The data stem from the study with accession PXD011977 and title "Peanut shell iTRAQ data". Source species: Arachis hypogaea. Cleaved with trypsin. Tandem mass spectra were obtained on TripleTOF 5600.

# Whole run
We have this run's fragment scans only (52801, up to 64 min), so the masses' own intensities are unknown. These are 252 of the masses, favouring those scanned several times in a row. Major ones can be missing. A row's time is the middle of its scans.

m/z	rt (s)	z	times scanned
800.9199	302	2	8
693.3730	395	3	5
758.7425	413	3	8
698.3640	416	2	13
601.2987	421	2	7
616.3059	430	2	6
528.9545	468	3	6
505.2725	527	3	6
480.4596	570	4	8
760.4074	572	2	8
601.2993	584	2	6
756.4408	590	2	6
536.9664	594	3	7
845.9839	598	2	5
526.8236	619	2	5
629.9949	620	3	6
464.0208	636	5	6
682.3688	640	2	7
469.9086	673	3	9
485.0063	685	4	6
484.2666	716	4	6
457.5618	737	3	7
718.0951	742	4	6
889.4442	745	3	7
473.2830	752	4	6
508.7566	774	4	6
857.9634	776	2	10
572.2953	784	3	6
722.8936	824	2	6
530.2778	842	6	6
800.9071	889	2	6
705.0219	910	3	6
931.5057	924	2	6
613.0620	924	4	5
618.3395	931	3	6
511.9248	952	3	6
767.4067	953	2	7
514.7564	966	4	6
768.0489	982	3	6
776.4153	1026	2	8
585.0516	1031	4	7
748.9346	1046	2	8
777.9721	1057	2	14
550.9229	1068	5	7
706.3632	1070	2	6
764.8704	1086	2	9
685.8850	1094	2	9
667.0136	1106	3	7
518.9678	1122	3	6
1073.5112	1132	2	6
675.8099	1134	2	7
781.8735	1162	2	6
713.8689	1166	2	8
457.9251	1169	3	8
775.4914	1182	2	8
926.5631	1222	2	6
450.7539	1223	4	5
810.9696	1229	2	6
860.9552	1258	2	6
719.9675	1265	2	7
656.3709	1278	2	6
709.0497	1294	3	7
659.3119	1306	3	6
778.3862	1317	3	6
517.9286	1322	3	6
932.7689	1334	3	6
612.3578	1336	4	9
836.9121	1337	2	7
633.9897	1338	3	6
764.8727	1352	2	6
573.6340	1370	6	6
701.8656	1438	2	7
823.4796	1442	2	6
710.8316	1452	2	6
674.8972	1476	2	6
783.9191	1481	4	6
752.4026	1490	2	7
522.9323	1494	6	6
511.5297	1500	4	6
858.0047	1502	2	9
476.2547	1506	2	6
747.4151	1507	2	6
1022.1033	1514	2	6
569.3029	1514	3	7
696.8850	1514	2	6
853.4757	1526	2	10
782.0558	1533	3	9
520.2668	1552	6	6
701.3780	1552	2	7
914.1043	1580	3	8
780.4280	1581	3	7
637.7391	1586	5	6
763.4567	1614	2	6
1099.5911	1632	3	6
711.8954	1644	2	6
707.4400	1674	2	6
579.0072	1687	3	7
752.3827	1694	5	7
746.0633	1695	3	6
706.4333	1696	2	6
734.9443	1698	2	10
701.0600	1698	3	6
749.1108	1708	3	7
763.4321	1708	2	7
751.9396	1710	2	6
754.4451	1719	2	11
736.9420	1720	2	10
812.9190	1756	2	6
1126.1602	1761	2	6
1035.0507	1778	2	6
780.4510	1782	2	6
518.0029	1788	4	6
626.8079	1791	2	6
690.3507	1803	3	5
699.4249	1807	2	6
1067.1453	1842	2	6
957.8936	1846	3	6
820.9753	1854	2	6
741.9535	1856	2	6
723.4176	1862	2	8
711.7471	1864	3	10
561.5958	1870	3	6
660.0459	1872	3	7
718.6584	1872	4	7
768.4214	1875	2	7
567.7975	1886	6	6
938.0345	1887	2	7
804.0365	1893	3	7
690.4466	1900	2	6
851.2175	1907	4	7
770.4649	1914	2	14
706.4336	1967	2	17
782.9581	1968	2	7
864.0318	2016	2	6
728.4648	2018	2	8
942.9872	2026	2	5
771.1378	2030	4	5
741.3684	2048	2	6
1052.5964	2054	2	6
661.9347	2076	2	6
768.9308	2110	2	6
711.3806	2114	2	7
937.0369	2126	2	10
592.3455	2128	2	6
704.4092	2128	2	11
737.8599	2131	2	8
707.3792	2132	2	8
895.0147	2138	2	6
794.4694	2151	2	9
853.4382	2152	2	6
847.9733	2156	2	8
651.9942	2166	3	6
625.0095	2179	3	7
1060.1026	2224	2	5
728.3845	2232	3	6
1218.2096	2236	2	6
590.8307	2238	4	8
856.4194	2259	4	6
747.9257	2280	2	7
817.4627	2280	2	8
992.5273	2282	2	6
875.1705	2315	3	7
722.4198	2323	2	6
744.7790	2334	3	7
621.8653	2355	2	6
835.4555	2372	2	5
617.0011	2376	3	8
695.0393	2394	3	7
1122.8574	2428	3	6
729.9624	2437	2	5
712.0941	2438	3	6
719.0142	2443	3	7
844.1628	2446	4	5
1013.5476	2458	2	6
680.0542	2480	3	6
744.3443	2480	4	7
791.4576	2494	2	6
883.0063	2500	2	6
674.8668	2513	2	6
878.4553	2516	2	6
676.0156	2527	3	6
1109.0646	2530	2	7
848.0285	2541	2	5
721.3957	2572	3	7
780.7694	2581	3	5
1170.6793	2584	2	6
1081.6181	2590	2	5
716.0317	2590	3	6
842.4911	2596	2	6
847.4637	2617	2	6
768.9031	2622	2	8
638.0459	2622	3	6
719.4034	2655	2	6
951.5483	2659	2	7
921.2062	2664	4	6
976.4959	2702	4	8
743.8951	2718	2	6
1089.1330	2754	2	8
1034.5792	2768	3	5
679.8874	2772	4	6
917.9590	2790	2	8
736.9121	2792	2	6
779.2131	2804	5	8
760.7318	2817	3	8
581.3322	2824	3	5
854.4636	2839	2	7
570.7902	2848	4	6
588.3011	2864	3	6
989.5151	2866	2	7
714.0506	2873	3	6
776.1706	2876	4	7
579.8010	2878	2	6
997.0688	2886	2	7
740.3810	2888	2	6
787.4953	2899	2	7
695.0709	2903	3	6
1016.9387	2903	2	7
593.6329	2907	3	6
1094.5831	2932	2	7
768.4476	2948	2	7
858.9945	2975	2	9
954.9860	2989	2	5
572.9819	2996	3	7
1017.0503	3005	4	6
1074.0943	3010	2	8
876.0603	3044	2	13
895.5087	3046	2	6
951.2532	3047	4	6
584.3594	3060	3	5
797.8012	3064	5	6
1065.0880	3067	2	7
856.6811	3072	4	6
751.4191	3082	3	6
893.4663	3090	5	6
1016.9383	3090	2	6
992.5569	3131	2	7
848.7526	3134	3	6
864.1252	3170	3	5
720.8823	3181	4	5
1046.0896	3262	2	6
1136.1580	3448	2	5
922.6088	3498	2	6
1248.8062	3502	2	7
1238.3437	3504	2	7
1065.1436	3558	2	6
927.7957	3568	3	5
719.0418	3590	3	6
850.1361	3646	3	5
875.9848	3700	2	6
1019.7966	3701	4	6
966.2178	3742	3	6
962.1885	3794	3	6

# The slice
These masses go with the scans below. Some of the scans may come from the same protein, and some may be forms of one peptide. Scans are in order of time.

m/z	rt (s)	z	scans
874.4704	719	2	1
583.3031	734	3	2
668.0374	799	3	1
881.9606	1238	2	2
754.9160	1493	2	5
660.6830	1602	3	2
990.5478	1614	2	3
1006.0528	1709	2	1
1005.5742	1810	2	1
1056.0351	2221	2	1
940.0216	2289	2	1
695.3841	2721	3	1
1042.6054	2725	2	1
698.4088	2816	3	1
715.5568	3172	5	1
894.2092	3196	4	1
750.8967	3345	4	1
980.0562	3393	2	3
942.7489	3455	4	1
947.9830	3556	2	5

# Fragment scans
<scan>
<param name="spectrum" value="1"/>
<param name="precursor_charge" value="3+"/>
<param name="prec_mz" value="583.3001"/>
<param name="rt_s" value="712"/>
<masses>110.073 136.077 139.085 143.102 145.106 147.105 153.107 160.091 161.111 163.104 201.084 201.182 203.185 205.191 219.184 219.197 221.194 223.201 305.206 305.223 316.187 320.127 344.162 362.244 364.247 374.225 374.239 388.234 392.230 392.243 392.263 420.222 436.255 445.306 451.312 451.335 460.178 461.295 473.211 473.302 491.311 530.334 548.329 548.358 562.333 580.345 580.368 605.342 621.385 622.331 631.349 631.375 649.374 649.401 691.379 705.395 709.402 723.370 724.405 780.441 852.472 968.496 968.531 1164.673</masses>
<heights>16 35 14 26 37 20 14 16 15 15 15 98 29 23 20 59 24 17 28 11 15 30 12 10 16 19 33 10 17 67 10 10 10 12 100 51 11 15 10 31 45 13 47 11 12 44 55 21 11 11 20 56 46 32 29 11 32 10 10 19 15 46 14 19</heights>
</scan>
Interpreted peaks: [(451.312, "y1 +K[+304.2054]"), (580.368, "y2 +E"), (709.402, "y3 +E"), (780.441, "y4 +A"), (392.243, "b1 +[+304.2054]-S"), (491.311, "b2 +V"), (548.329, "b3 +G"), (649.374, "b4 +T"), (968.496, "b7 +FGD"), (691.379, "y3-H2O"), (473.302, "b2-H2O"), (530.334, "b3-H2O"), (631.375, "b4-H2O"), (364.247, "a1"), (621.385, "a4")]
Proposed peptide: [+304.2054]-SVGTFGDAEEK[+304.2054] (0.99)

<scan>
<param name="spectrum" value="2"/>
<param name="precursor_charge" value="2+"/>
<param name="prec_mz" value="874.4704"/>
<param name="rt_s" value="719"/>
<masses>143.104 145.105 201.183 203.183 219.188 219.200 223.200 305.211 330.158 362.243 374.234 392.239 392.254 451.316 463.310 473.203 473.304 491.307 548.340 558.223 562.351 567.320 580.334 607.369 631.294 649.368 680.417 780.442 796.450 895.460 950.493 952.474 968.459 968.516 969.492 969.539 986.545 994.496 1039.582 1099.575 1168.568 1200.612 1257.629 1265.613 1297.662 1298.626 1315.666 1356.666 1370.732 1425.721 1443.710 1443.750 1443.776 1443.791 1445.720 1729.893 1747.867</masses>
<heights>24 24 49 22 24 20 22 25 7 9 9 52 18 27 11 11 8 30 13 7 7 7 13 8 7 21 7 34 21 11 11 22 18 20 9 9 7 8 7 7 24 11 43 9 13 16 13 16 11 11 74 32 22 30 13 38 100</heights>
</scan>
Same neutral mass as scan 1, at another charge and at about the same time. The peaks in common include that scan's b1, b2, b3, b7, y1 and y4.
Interpreted peaks: [(451.316, "y1 +K[+304.2054]"), (780.442, "y4 +AEE"), (895.460, "y5 +D"), (952.474, "y6 +G"), (1099.575, "y7 +F"), (1200.612, "y8 +T"), (1257.629, "y9 +G"), (392.239, "b1 +[+304.2054]-S"), (491.307, "b2 +V"), (548.340, "b3 +G"), (796.450, "b5 +TF"), (968.516, "b7 +GD"), (1168.568, "b9 +AE"), (562.351, "y2-H2O"), (473.304, "b2-H2O"), (950.493, "b7-H2O"), (463.310, "a2"), (305.211, "whole tag")]
Proposed peptide: [+304.2054]-SVGTFGDAEEK[+304.2054] (0.99)

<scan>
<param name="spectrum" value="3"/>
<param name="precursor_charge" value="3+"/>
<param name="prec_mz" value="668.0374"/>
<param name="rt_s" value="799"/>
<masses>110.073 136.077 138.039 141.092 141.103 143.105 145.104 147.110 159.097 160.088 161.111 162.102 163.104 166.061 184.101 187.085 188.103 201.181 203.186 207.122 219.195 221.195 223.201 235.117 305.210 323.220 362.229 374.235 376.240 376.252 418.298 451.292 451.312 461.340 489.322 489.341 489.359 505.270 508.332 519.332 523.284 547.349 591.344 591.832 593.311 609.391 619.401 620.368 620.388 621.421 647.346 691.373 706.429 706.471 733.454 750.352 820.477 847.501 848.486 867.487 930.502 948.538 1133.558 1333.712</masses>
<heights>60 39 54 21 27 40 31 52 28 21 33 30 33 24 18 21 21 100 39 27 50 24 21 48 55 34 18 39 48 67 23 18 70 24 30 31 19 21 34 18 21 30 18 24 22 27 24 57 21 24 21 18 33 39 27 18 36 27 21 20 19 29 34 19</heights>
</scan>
Interpreted peaks: [(451.312, "y1 +K[+304.2054]"), (508.332, "y2 +G"), (609.391, "y3 +T"), (706.429, "y4 +P"), (820.477, "y5 +N"), (505.270, "y11 3+"), (376.252, "b1 +[+304.2054]-A"), (489.341, "b2 +I"), (620.368, "b3 +M"), (733.454, "b4 +I"), (847.501, "b5 +N"), (948.538, "b6 +T"), (591.832, "b8 2+ +PH"), (461.340, "a2"), (110.073, "immonium H"), (305.210, "whole tag")]
Proposed peptide: [+304.2054]-AIMINTPHNPTGK[+304.2054] (0.99)

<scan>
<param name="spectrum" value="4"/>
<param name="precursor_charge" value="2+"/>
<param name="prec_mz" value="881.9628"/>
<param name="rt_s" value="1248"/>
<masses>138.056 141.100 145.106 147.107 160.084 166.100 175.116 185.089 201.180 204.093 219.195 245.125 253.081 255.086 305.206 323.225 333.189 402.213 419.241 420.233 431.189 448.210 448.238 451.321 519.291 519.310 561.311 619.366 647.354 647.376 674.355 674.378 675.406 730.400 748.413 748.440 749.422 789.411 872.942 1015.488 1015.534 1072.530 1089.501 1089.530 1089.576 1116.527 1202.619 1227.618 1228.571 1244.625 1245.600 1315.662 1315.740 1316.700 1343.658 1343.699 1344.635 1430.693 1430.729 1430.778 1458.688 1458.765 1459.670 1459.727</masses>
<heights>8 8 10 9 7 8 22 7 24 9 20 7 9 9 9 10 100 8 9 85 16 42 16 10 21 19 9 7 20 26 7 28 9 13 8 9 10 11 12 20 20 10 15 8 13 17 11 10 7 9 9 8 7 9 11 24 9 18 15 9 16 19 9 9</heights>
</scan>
Interpreted peaks: [(175.116, "y1 +R"), (333.189, "y3 +AS"), (448.210, "y4 +N[+0.9840]"), (674.378, "y6 +IL"), (789.411, "y7 +D"), (1015.488, "y9 +PE"), (1244.625, "y11 +QT"), (1343.699, "y12 +V"), (420.233, "b1 +[+304.2054]-D"), (519.310, "b2 +V"), (647.376, "b3 +Q"), (748.413, "b4 +T"), (1089.530, "b7 +PED"), (1202.619, "b8 +I"), (1430.729, "b10 +LN[+0.9840]"), (245.125, "y2-NH3"), (431.189, "y4-NH3"), (730.400, "b4-H2O"), (1072.530, "b7-NH3"), (619.366, "a3"), (872.942, "p-H2O 2+")]
Proposed peptide: [+304.2054]-DVQTPEDILN[+0.9840]ASR (0.99)

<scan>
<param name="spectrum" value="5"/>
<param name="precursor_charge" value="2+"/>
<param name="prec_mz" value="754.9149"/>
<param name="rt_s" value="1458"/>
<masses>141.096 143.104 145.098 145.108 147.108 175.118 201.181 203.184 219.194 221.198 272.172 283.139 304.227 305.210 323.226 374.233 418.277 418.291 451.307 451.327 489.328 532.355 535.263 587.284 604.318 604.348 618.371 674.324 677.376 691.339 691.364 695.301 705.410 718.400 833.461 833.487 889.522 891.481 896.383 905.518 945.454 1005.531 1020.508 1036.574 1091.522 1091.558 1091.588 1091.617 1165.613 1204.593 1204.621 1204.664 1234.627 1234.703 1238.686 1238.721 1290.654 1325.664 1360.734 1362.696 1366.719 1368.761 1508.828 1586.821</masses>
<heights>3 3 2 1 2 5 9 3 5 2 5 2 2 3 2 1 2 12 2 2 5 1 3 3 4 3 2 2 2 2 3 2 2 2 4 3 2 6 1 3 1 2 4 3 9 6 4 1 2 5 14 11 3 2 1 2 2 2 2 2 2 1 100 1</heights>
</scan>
Interpreted peaks: [(175.118, "y1 +R"), (604.318, "y5"), (691.364, "y6 +S"), (891.481, "y8 +SL"), (1020.508, "y9 +E"), (1091.558, "y10 +A"), (418.291, "b1 +[+304.2054]-L"), (489.328, "b2 +A"), (618.371, "b3 +E"), (705.410, "b4 +S"), (905.518, "b6 +LS"), (587.284, "y5-NH3"), (674.324, "y6-NH3"), (1508.828, "p"), (305.210, "whole tag")]
Proposed peptide: [+304.2054]-LAESLSPGQFR (0.99)

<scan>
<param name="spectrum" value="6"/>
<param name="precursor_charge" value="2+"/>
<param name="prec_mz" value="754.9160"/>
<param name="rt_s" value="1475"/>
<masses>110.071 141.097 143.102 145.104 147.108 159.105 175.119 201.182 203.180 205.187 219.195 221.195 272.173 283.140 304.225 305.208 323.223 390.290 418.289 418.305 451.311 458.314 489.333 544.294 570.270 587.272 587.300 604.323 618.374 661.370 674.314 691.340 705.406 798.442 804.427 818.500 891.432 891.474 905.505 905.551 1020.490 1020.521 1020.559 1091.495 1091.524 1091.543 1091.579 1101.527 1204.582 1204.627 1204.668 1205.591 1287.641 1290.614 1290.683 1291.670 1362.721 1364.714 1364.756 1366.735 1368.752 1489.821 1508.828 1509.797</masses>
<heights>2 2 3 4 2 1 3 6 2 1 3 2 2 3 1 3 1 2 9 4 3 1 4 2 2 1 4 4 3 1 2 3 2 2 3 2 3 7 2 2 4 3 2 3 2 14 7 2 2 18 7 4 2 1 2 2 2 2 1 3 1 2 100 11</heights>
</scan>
The same precursor as scan 5 and at about the same time. Recurring here: that scan's b2, b3, b4, y1, y5, y8, y9 and y10.
Interpreted peaks: [(175.119, "y1 +R"), (604.323, "y5"), (691.340, "y6 +S"), (804.427, "y7 +L"), (891.474, "y8 +S"), (1020.521, "y9 +E"), (1091.543, "y10 +A"), (418.289, "b1 +[+304.2054]-L"), (489.333, "b2 +A"), (618.374, "b3 +E"), (705.406, "b4 +S"), (818.500, "b5 +L"), (587.300, "y5-NH3"), (674.314, "y6-NH3"), (1508.828, "p"), (283.140, "PGQ internal")]
Proposed peptide: [+304.2054]-LAESLSPGQFR (0.99)

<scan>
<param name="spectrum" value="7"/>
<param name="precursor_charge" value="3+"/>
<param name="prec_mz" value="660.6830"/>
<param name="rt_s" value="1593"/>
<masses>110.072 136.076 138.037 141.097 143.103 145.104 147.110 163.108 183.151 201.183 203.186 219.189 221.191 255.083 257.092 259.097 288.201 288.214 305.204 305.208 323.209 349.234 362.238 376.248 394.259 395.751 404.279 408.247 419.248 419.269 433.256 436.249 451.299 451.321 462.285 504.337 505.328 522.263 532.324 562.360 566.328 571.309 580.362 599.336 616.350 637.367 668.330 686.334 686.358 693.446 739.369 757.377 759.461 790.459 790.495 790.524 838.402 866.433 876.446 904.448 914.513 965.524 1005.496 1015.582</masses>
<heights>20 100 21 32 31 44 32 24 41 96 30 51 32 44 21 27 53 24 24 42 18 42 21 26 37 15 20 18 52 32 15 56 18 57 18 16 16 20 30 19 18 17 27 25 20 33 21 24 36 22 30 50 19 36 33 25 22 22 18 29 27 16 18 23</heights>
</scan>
Interpreted peaks: [(451.321, "y1 +K[+304.2054]"), (580.362, "y2 +E"), (693.446, "y3 +L"), (790.495, "y4 +P"), (395.751, "y4 2+"), (436.249, "b1 +[+304.2054]-M"), (686.358, "b3 +YS"), (757.377, "b4 +A"), (904.448, "b5 +F"), (1005.496, "b6 +T"), (562.360, "y2-H2O"), (668.330, "b3-H2O"), (739.369, "b4-H2O"), (136.076, "immonium Y")]
Proposed peptide: [+304.2054]-MYSAFTGQPLEK[+304.2054] (0.99)

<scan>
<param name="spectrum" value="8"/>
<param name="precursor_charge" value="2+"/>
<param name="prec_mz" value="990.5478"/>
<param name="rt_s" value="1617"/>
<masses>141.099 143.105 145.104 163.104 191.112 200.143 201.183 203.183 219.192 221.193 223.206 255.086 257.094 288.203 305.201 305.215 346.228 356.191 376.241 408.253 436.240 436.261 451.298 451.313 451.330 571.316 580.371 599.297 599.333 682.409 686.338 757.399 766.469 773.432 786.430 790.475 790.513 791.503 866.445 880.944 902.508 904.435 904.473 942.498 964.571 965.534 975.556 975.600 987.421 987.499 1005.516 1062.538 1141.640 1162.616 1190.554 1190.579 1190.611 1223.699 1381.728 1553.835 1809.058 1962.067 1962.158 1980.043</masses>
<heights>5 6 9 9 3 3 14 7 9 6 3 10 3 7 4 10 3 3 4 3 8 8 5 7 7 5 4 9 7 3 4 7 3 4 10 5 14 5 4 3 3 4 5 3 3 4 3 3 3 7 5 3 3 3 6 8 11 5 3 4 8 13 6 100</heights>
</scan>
Same neutral mass as scan 7, in a different charge state and at about the same time. Recurring here: that scan's b6, y1, y2 and y4.
Interpreted peaks: [(451.313, "y1 +K[+304.2054]"), (580.371, "y2 +E"), (790.513, "y4 +PL"), (975.600, "y6 +GQ"), (1223.699, "y8 +FT"), (436.261, "b1 +[+304.2054]-M"), (599.333, "b2 +Y"), (757.399, "b4 +SA"), (904.473, "b5 +F"), (1005.516, "b6 +T"), (1062.538, "b7 +G"), (1190.579, "b8 +Q"), (987.499, "b6-H2O"), (408.253, "a1"), (571.316, "a2"), (305.215, "whole tag")]
Proposed peptide: [+304.2054]-MYSAFTGQPLEK[+304.2054] (0.99)

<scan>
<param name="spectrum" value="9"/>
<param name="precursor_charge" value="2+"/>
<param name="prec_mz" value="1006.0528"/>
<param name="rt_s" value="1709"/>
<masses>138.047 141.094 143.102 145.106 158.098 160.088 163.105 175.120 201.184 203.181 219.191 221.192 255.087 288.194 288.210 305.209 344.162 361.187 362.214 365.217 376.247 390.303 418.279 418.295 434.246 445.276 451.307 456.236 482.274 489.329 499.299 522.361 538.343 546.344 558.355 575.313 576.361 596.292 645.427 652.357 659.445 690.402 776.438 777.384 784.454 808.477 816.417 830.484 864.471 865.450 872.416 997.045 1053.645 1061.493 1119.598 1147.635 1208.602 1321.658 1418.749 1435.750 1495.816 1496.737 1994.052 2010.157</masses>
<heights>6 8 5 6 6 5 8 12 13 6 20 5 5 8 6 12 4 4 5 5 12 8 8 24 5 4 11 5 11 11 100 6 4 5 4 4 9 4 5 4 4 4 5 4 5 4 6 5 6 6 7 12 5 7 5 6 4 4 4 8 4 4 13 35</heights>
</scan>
Interpreted peaks: [(175.120, "y1 +R"), (499.299, "y4 +PNL"), (777.384, "y6 +YD"), (1321.658, "y12"), (418.295, "b1 +[+304.2054]-I"), (489.329, "b2 +A"), (576.361, "b3 +S"), (690.402, "b4 +N"), (1147.635, "b9"), (482.274, "y4-NH3"), (558.355, "b3-H2O"), (390.303, "a1"), (997.045, "p-H2O 2+"), (305.209, "whole tag")]
Proposed peptide: [+304.2054]-IASNSGSILSYDPNLR (0.90)

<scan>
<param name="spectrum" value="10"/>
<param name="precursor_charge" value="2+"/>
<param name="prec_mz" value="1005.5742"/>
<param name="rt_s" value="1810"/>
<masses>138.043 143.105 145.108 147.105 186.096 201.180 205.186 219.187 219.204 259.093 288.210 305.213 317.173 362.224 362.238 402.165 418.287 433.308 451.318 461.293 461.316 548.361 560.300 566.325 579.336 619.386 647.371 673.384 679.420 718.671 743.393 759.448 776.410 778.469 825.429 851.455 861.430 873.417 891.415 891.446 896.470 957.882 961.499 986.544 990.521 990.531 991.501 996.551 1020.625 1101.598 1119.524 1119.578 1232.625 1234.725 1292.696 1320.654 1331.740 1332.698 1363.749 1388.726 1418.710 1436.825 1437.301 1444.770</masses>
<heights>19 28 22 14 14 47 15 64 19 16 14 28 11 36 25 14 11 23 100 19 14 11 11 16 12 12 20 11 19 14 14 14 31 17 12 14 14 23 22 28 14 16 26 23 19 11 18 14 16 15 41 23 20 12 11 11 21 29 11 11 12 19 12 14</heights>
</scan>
Interpreted peaks: [(451.318, "y1 +K[+304.2054]"), (679.420, "y3 +LD"), (1020.625, "y6 +EIV"), (1234.725, "y8 +DV"), (1363.749, "y9 +E"), (362.238, "b1 +[+304.2054]-G"), (647.371, "b4 +VGE"), (776.410, "b5 +E"), (891.446, "b6 +D"), (990.521, "b7 +V"), (1232.625, "b9 +EI"), (1444.770, "b11 +VL"), (673.384, "y9-H2O 2+"), (873.417, "b6-H2O"), (433.308, "a2"), (996.551, "p-H2O 2+"), (305.213, "whole tag")]
Proposed peptide: [+304.2054]-GVGEEDVEIVLDK[+304.2054] (0.99)

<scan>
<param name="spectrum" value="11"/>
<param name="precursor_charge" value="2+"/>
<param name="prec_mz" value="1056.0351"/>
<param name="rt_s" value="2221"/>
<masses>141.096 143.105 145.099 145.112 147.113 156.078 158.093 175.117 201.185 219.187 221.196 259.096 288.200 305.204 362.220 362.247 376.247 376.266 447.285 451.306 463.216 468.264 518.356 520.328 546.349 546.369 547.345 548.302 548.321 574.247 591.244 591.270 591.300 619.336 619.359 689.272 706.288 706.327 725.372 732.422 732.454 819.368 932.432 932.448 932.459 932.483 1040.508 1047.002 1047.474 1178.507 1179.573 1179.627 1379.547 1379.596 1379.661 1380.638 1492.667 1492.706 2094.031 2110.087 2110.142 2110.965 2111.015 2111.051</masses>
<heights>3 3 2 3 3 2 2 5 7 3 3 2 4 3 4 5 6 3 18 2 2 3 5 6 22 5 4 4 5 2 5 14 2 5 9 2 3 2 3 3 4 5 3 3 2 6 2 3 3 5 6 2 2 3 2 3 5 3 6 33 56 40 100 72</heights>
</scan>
Interpreted peaks: [(175.117, "y1 +R"), (463.216, "y3 +C[+57.0215]Q"), (591.270, "y4 +Q"), (706.288, "y5 +D"), (819.368, "y6 +I"), (932.459, "y7 +L"), (1047.474, "y8 +D"), (1178.507, "y9 +M"), (1379.596, "y11 +SN"), (1492.706, "y12 +L"), (548.321, "b2 +[+304.2054]-GW"), (619.359, "b3 +A"), (732.422, "b4 +L"), (1179.573, "b8"), (158.093, "y1-NH3"), (574.247, "y4-NH3"), (689.272, "y5-NH3"), (520.328, "a2"), (1047.002, "p-H2O 2+"), (2111.015, "p")]
Proposed peptide: [+304.2054]-GWALSNMDLIDQC[+57.0215]QR (0.90)

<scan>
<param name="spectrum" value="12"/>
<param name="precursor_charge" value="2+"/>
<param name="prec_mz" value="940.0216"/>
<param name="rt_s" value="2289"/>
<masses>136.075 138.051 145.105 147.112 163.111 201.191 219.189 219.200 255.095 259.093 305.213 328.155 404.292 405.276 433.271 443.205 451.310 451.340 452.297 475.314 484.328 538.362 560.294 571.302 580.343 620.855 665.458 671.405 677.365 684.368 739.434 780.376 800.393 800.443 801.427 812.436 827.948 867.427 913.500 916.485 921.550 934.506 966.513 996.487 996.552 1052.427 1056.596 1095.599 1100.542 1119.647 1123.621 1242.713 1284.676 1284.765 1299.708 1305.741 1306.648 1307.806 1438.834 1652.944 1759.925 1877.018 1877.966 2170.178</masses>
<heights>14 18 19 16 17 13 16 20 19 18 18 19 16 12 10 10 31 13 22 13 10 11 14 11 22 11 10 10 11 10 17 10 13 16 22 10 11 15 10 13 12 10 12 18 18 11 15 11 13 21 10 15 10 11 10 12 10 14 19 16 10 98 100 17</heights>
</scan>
Interpreted peaks: [(451.310, "y1 +K[+304.2054]"), (913.500, "y5"), (1299.708, "y8 +TWV"), (433.271, "b1 +[+304.2054]-Q"), (580.343, "b2 +F"), (1095.599, "b6-H2O"), (405.276, "a1"), (305.213, "whole tag")]
Proposed peptide: [+304.2054]-QFTWVFEDAK[+304.2054] (0.90)

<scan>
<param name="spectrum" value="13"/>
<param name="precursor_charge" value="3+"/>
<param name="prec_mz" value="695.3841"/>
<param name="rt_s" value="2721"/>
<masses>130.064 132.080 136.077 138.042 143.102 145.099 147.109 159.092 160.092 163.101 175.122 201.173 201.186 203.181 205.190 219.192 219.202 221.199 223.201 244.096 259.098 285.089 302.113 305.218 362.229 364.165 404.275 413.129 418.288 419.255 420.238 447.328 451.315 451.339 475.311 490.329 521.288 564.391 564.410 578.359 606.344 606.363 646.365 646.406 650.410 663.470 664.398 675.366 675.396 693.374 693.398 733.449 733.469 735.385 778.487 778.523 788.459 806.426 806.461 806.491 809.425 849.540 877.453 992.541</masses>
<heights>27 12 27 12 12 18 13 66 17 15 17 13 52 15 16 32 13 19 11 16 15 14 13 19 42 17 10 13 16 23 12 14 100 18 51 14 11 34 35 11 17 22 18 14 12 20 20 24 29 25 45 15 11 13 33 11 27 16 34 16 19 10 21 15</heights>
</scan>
Interpreted peaks: [(451.315, "y1 +K[+304.2054]"), (564.410, "y2 +I"), (663.470, "y3 +V"), (778.487, "y4 +D"), (849.540, "y5 +A"), (362.229, "b1 +[+304.2054]-G"), (475.311, "b2 +I"), (606.363, "b3 +M"), (693.398, "b4 +S"), (806.461, "b5 +I"), (992.541, "b6 +W"), (675.366, "b4-H2O"), (788.459, "b5-H2O"), (447.328, "a2"), (578.359, "a3"), (159.092, "immonium W")]
Proposed peptide: [+304.2054]-GIMSIWDQADVIK[+304.2054] (0.99)

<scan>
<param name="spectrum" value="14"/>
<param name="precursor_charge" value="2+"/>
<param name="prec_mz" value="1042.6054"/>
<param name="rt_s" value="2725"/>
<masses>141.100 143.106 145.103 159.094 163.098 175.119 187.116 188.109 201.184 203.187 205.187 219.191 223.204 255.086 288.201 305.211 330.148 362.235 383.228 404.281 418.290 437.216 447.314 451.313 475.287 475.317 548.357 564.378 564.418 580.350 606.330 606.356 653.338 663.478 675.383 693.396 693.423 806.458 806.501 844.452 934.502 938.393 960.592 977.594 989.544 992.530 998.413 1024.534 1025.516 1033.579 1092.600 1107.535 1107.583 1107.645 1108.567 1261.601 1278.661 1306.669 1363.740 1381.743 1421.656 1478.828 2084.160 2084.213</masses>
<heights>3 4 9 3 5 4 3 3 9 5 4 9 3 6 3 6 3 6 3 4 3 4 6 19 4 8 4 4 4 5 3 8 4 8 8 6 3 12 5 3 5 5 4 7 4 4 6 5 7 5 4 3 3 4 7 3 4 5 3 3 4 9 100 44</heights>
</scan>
Same neutral mass as scan 13, at another charge and at about the same time. Recurring here: scan 13's b1, b2, b3, b4, y1 and y3.
Interpreted peaks: [(451.313, "y1 +K[+304.2054]"), (663.478, "y3 +VI"), (977.594, "y6 +QAD"), (1092.600, "y7 +D"), (1478.828, "y10 +SIW"), (362.235, "b1 +[+304.2054]-G"), (475.317, "b2 +I"), (606.356, "b3 +M"), (693.396, "b4 +S"), (1107.583, "b7 +IWD"), (1306.669, "b9 +QA"), (675.383, "b4-H2O"), (1033.579, "p-H2O 2+"), (2084.160, "p"), (159.094, "immonium W"), (305.211, "whole tag")]
Proposed peptide: [+304.2054]-GIMSIWDQADVIK[+304.2054] (0.99)

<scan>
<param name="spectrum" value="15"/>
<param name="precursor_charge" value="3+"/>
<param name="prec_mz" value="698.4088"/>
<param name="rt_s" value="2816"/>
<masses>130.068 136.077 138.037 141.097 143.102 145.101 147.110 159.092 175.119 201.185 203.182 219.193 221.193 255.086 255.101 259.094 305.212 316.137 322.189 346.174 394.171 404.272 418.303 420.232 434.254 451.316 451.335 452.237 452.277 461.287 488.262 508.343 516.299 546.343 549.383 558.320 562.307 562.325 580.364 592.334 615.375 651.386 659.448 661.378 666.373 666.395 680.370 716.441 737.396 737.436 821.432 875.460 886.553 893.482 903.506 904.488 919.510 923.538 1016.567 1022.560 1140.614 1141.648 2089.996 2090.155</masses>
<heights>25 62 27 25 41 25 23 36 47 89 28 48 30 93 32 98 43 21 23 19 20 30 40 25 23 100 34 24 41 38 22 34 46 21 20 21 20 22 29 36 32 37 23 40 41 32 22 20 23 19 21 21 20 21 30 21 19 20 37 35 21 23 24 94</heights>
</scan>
Interpreted peaks: [(451.316, "y1 +K[+304.2054]"), (580.364, "y2 +E"), (651.386, "y3 +A"), (434.254, "b1 +[+304.2054]-E"), (562.307, "b3 +AG"), (661.378, "b4 +V"), (1016.567, "b7 +QNL"), (305.212, "whole tag")]
Proposed peptide: [+304.2054]-EAGVQNLVLTLAEK[+304.2054] (0.90)

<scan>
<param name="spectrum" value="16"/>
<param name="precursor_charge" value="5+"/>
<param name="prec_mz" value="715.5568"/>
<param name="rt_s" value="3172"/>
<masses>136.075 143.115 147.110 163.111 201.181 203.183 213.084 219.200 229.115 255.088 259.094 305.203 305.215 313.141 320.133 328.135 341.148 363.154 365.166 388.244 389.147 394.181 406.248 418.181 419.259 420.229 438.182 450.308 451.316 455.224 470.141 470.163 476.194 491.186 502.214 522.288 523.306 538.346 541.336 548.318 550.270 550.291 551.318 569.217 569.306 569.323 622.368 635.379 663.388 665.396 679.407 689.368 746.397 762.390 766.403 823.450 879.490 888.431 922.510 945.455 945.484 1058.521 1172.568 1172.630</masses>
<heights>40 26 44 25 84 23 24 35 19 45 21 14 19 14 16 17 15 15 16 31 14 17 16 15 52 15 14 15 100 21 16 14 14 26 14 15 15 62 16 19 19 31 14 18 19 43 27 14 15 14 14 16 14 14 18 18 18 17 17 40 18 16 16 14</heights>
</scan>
Interpreted peaks: [(451.316, "y1 +K[+304.2054]"), (622.368, "y3 +GN"), (879.490, "y6 +GEA"), (569.323, "b2 +[+304.2054]-TY"), (888.431, "b5 +FGN[+0.9840]"), (945.455, "b6 +G"), (1058.521, "b7 +I"), (1172.568, "b8 +N"), (551.318, "b2-H2O"), (541.336, "a2"), (136.075, "immonium Y")]
Proposed peptide: [+304.2054]-TYFGN[+0.9840]GINFGDGYVEVLAATQTAGEAGNK[+304.2054] (0.55)

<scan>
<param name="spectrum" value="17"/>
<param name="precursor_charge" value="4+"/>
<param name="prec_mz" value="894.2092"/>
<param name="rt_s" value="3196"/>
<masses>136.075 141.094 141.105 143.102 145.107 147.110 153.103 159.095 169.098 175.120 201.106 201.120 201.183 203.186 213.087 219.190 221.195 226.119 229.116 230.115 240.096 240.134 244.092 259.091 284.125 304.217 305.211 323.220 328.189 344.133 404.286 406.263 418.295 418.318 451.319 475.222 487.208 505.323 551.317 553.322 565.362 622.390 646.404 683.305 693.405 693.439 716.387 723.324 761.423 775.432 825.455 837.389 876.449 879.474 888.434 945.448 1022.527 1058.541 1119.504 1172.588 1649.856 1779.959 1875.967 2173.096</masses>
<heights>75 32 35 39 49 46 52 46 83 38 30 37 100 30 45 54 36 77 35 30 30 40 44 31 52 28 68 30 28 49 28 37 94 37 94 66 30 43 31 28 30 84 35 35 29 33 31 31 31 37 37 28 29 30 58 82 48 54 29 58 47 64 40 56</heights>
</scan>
Interpreted peaks: [(451.319, "y1 +K[+304.2054]"), (565.362, "y2 +N"), (622.390, "y3 +G"), (879.474, "y6 +GEA"), (406.263, "b1 +[+304.2054]-T"), (716.387, "b3 +YF"), (888.434, "b5 +GN[+0.9840]"), (945.448, "b6 +G"), (1058.541, "b7 +I"), (1172.588, "b8 +N"), (551.317, "b2-H2O"), (230.115, "TAG internal"), (328.189, "VEV internal"), (136.075, "immonium Y"), (305.211, "whole tag")]
Proposed peptide: [+304.2054]-TYFGN[+0.9840]GINFGDGYVEVLAATQTAGEAGNK[+304.2054] (0.90)

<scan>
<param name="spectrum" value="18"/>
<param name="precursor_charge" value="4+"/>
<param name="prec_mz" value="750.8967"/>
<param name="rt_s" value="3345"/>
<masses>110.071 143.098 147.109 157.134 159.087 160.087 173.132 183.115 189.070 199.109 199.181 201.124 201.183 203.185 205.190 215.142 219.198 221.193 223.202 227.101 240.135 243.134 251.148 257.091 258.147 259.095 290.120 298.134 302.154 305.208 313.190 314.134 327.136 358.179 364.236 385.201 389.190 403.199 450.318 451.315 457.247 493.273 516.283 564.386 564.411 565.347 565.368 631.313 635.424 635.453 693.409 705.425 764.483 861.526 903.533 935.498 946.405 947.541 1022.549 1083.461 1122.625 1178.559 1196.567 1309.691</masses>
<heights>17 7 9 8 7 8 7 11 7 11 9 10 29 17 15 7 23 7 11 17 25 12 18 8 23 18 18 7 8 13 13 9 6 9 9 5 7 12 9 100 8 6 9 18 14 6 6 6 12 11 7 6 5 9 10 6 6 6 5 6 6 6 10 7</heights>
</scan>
Interpreted peaks: [(451.315, "y1 +K[+304.2054]"), (564.411, "y2 +L"), (764.483, "y4 +EA"), (861.526, "y5 +P"), (201.124, "b2 +VT"), (258.147, "b3 +G"), (389.190, "b4 +M"), (183.115, "b2-H2O"), (240.135, "b3-H2O"), (290.120, "TGM internal"), (302.154, "GML internal"), (314.134, "ESP internal"), (364.236, "LHL internal"), (110.071, "immonium H")]
Proposed peptide: VTGMLLEMDQTEVLHLLESPEALK[+304.2054] (0.90)

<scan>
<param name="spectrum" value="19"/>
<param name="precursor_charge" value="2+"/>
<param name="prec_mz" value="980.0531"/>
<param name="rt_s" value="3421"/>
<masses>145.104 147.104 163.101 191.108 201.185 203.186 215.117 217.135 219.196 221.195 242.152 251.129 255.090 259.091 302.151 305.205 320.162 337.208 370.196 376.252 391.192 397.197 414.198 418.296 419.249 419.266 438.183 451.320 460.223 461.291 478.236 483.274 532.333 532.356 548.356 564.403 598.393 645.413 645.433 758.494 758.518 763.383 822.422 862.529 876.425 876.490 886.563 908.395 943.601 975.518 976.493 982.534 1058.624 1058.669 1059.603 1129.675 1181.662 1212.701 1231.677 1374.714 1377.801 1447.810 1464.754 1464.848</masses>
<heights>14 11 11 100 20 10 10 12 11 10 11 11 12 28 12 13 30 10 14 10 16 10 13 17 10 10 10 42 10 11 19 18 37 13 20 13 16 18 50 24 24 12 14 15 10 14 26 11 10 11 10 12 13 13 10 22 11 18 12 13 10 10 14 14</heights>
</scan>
Interpreted peaks: nothing assigned
Proposed peptide: unidentified

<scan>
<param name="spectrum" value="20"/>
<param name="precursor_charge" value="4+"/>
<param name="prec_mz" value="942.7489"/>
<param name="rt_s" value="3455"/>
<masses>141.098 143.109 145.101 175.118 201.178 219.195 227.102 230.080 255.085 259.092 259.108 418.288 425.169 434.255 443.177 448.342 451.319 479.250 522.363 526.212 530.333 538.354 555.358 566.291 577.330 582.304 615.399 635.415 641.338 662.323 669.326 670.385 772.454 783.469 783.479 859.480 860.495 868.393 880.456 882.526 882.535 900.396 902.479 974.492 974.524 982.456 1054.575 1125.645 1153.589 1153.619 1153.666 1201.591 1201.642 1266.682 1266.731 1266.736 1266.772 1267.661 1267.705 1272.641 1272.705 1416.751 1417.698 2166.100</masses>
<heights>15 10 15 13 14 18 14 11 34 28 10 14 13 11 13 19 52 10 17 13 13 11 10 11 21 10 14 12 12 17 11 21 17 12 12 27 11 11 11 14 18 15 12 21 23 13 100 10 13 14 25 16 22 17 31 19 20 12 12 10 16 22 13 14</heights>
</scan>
Interpreted peaks: [(175.118, "y1 +R"), (530.333, "y4 +ELL"), (772.454, "y6 +LE"), (859.480, "y7 +S"), (974.524, "y8 +D"), (1201.642, "y10 +NI"), (1416.751, "y13 +GSA"), (555.358, "b2 +[+304.2054]-LH"), (670.385, "b3 +D"), (783.469, "b4 +L"), (882.535, "b5 +V"), (1054.575, "b7 +GD"), (1153.666, "b8 +V"), (577.330, "b8 2+"), (1266.736, "b9 +L"), (2166.100, "b17"), (479.250, "y8-NH3 2+"), (443.177, "PESE internal")]
Proposed peptide: [+304.2054]-LHDLVGDVLPESETENLVSGSANIDSLEELLR (0.65); alternatively [+304.2054]-LHDLVGDVLPQSETENLVSGSANIDSLEELLR as its M+1 isotope (0.25)
The evidence is split between these peptides.

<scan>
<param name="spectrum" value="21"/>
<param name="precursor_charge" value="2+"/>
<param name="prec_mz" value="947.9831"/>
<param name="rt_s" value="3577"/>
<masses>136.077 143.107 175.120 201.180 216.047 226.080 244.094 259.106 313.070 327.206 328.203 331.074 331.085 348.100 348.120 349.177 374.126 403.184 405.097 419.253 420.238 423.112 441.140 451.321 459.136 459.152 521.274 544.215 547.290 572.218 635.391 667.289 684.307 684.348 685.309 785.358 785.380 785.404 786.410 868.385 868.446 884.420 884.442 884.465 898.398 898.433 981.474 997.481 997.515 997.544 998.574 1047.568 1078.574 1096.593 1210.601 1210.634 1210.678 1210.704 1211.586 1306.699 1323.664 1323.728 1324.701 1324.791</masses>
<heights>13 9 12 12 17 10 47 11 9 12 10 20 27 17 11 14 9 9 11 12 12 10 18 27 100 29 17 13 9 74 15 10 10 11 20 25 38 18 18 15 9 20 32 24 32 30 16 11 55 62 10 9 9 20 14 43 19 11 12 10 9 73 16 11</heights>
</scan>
Interpreted peaks: nothing assigned
Proposed peptide: unassigned

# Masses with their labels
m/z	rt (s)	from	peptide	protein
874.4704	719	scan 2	[+304.2054]-SVGTFGDAEEK[+304.2054]	CHI-II
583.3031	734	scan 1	[+304.2054]-SVGTFGDAEEK[+304.2054]	CHI-II
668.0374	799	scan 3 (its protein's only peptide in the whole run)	[+304.2054]-AIMINTPHNPTGK[+304.2054]	Aminotransferase class I/classII large domain-containing protein (A0A445BT26) (rests on one peptide)
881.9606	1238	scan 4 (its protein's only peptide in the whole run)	[+304.2054]-DVQTPEDILN[+0.9840]ASR	Imidazole glycerol phosphate synthase hisHF (A0A445C3F2) (rests on one peptide)
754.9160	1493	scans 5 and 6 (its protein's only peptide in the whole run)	[+304.2054]-LAESLSPGQFR	acetylglutamate kinase (A0A444XYC4) (rests on one peptide)
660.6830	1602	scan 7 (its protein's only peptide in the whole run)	[+304.2054]-MYSAFTGQPLEK[+304.2054]	ATP-dependent Clp protease proteolytic subunit (A0A445A8R5) (rests on one peptide)
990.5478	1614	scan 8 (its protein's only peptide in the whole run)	[+304.2054]-MYSAFTGQPLEK[+304.2054]	ATP-dependent Clp protease proteolytic subunit (A0A445A8R5) (rests on one peptide)
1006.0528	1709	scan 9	[+304.2054]-IASNSGSILSYDPNLR	fructokinase (A0A444YXX5)
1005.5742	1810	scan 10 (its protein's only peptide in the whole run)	[+304.2054]-GVGEEDVEIVLDK[+304.2054]	Cullin family profile domain-containing protein (A0A445B345) (rests on one peptide)
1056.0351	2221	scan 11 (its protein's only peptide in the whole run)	[+304.2054]-GWALSNMDLIDQC[+57.0215]QR	Endoplasmic reticulum vesicle transporter C-terminal domain-containing protein (A0A444ZTG5) (rests on one peptide)
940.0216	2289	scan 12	[+304.2054]-QFTWVFEDAK[+304.2054]	Glucose-1-phosphate adenylyltransferase (A0A445CFS5)
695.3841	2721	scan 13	[+304.2054]-GIMSIWDQADVIK[+304.2054]	fructokinase (A0A444YXX5)
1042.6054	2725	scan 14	[+304.2054]-GIMSIWDQADVIK[+304.2054]	fructokinase (A0A444YXX5)
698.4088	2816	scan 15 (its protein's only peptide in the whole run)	[+304.2054]-EAGVQNLVLTLAEK[+304.2054]	MAR-binding filament-like protein (A0A444XCB3) (rests on one peptide)
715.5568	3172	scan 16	[+304.2054]-TYFGN[+0.9840]GINFGDGYVEVLAATQTAGEAGNK[+304.2054] (uncertain)	a variant or close relative of Glucose-1-phosphate adenylyltransferase (A0A445CFS5), if the peptide is right
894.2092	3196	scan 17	[+304.2054]-TYFGN[+0.9840]GINFGDGYVEVLAATQTAGEAGNK[+304.2054]	a variant or close relative of Glucose-1-phosphate adenylyltransferase (A0A445CFS5)
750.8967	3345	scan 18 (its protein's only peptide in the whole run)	VTGMLLEMDQTEVLHLLESPEALK[+304.2054]	Polyadenylate-binding protein (A0A444X3D0) (rests on one peptide)
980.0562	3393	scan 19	unknown	-
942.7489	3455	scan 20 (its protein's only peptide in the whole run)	[+304.2054]-LHDLVGDVLPESETENLVSGSANIDSLEELLR (uncertain)	Uncharacterized protein (A0A445CVU1), if the peptide is right (rests on one peptide)
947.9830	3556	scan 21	unknown	-

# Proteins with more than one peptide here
- Scans 9, 13 and 14: 2 peptides of fructokinase (Ahy_B05g074113, A0A444YXX5). These scans cover residues 180-195 and 208-220 of its 351 residues.
- Scans 12 and 17: 2 peptides of Glucose-1-phosphate adenylyltransferase (Ahy_A07g036278, A0A445CFS5) or of its close relatives. Scan 16 may belong here too.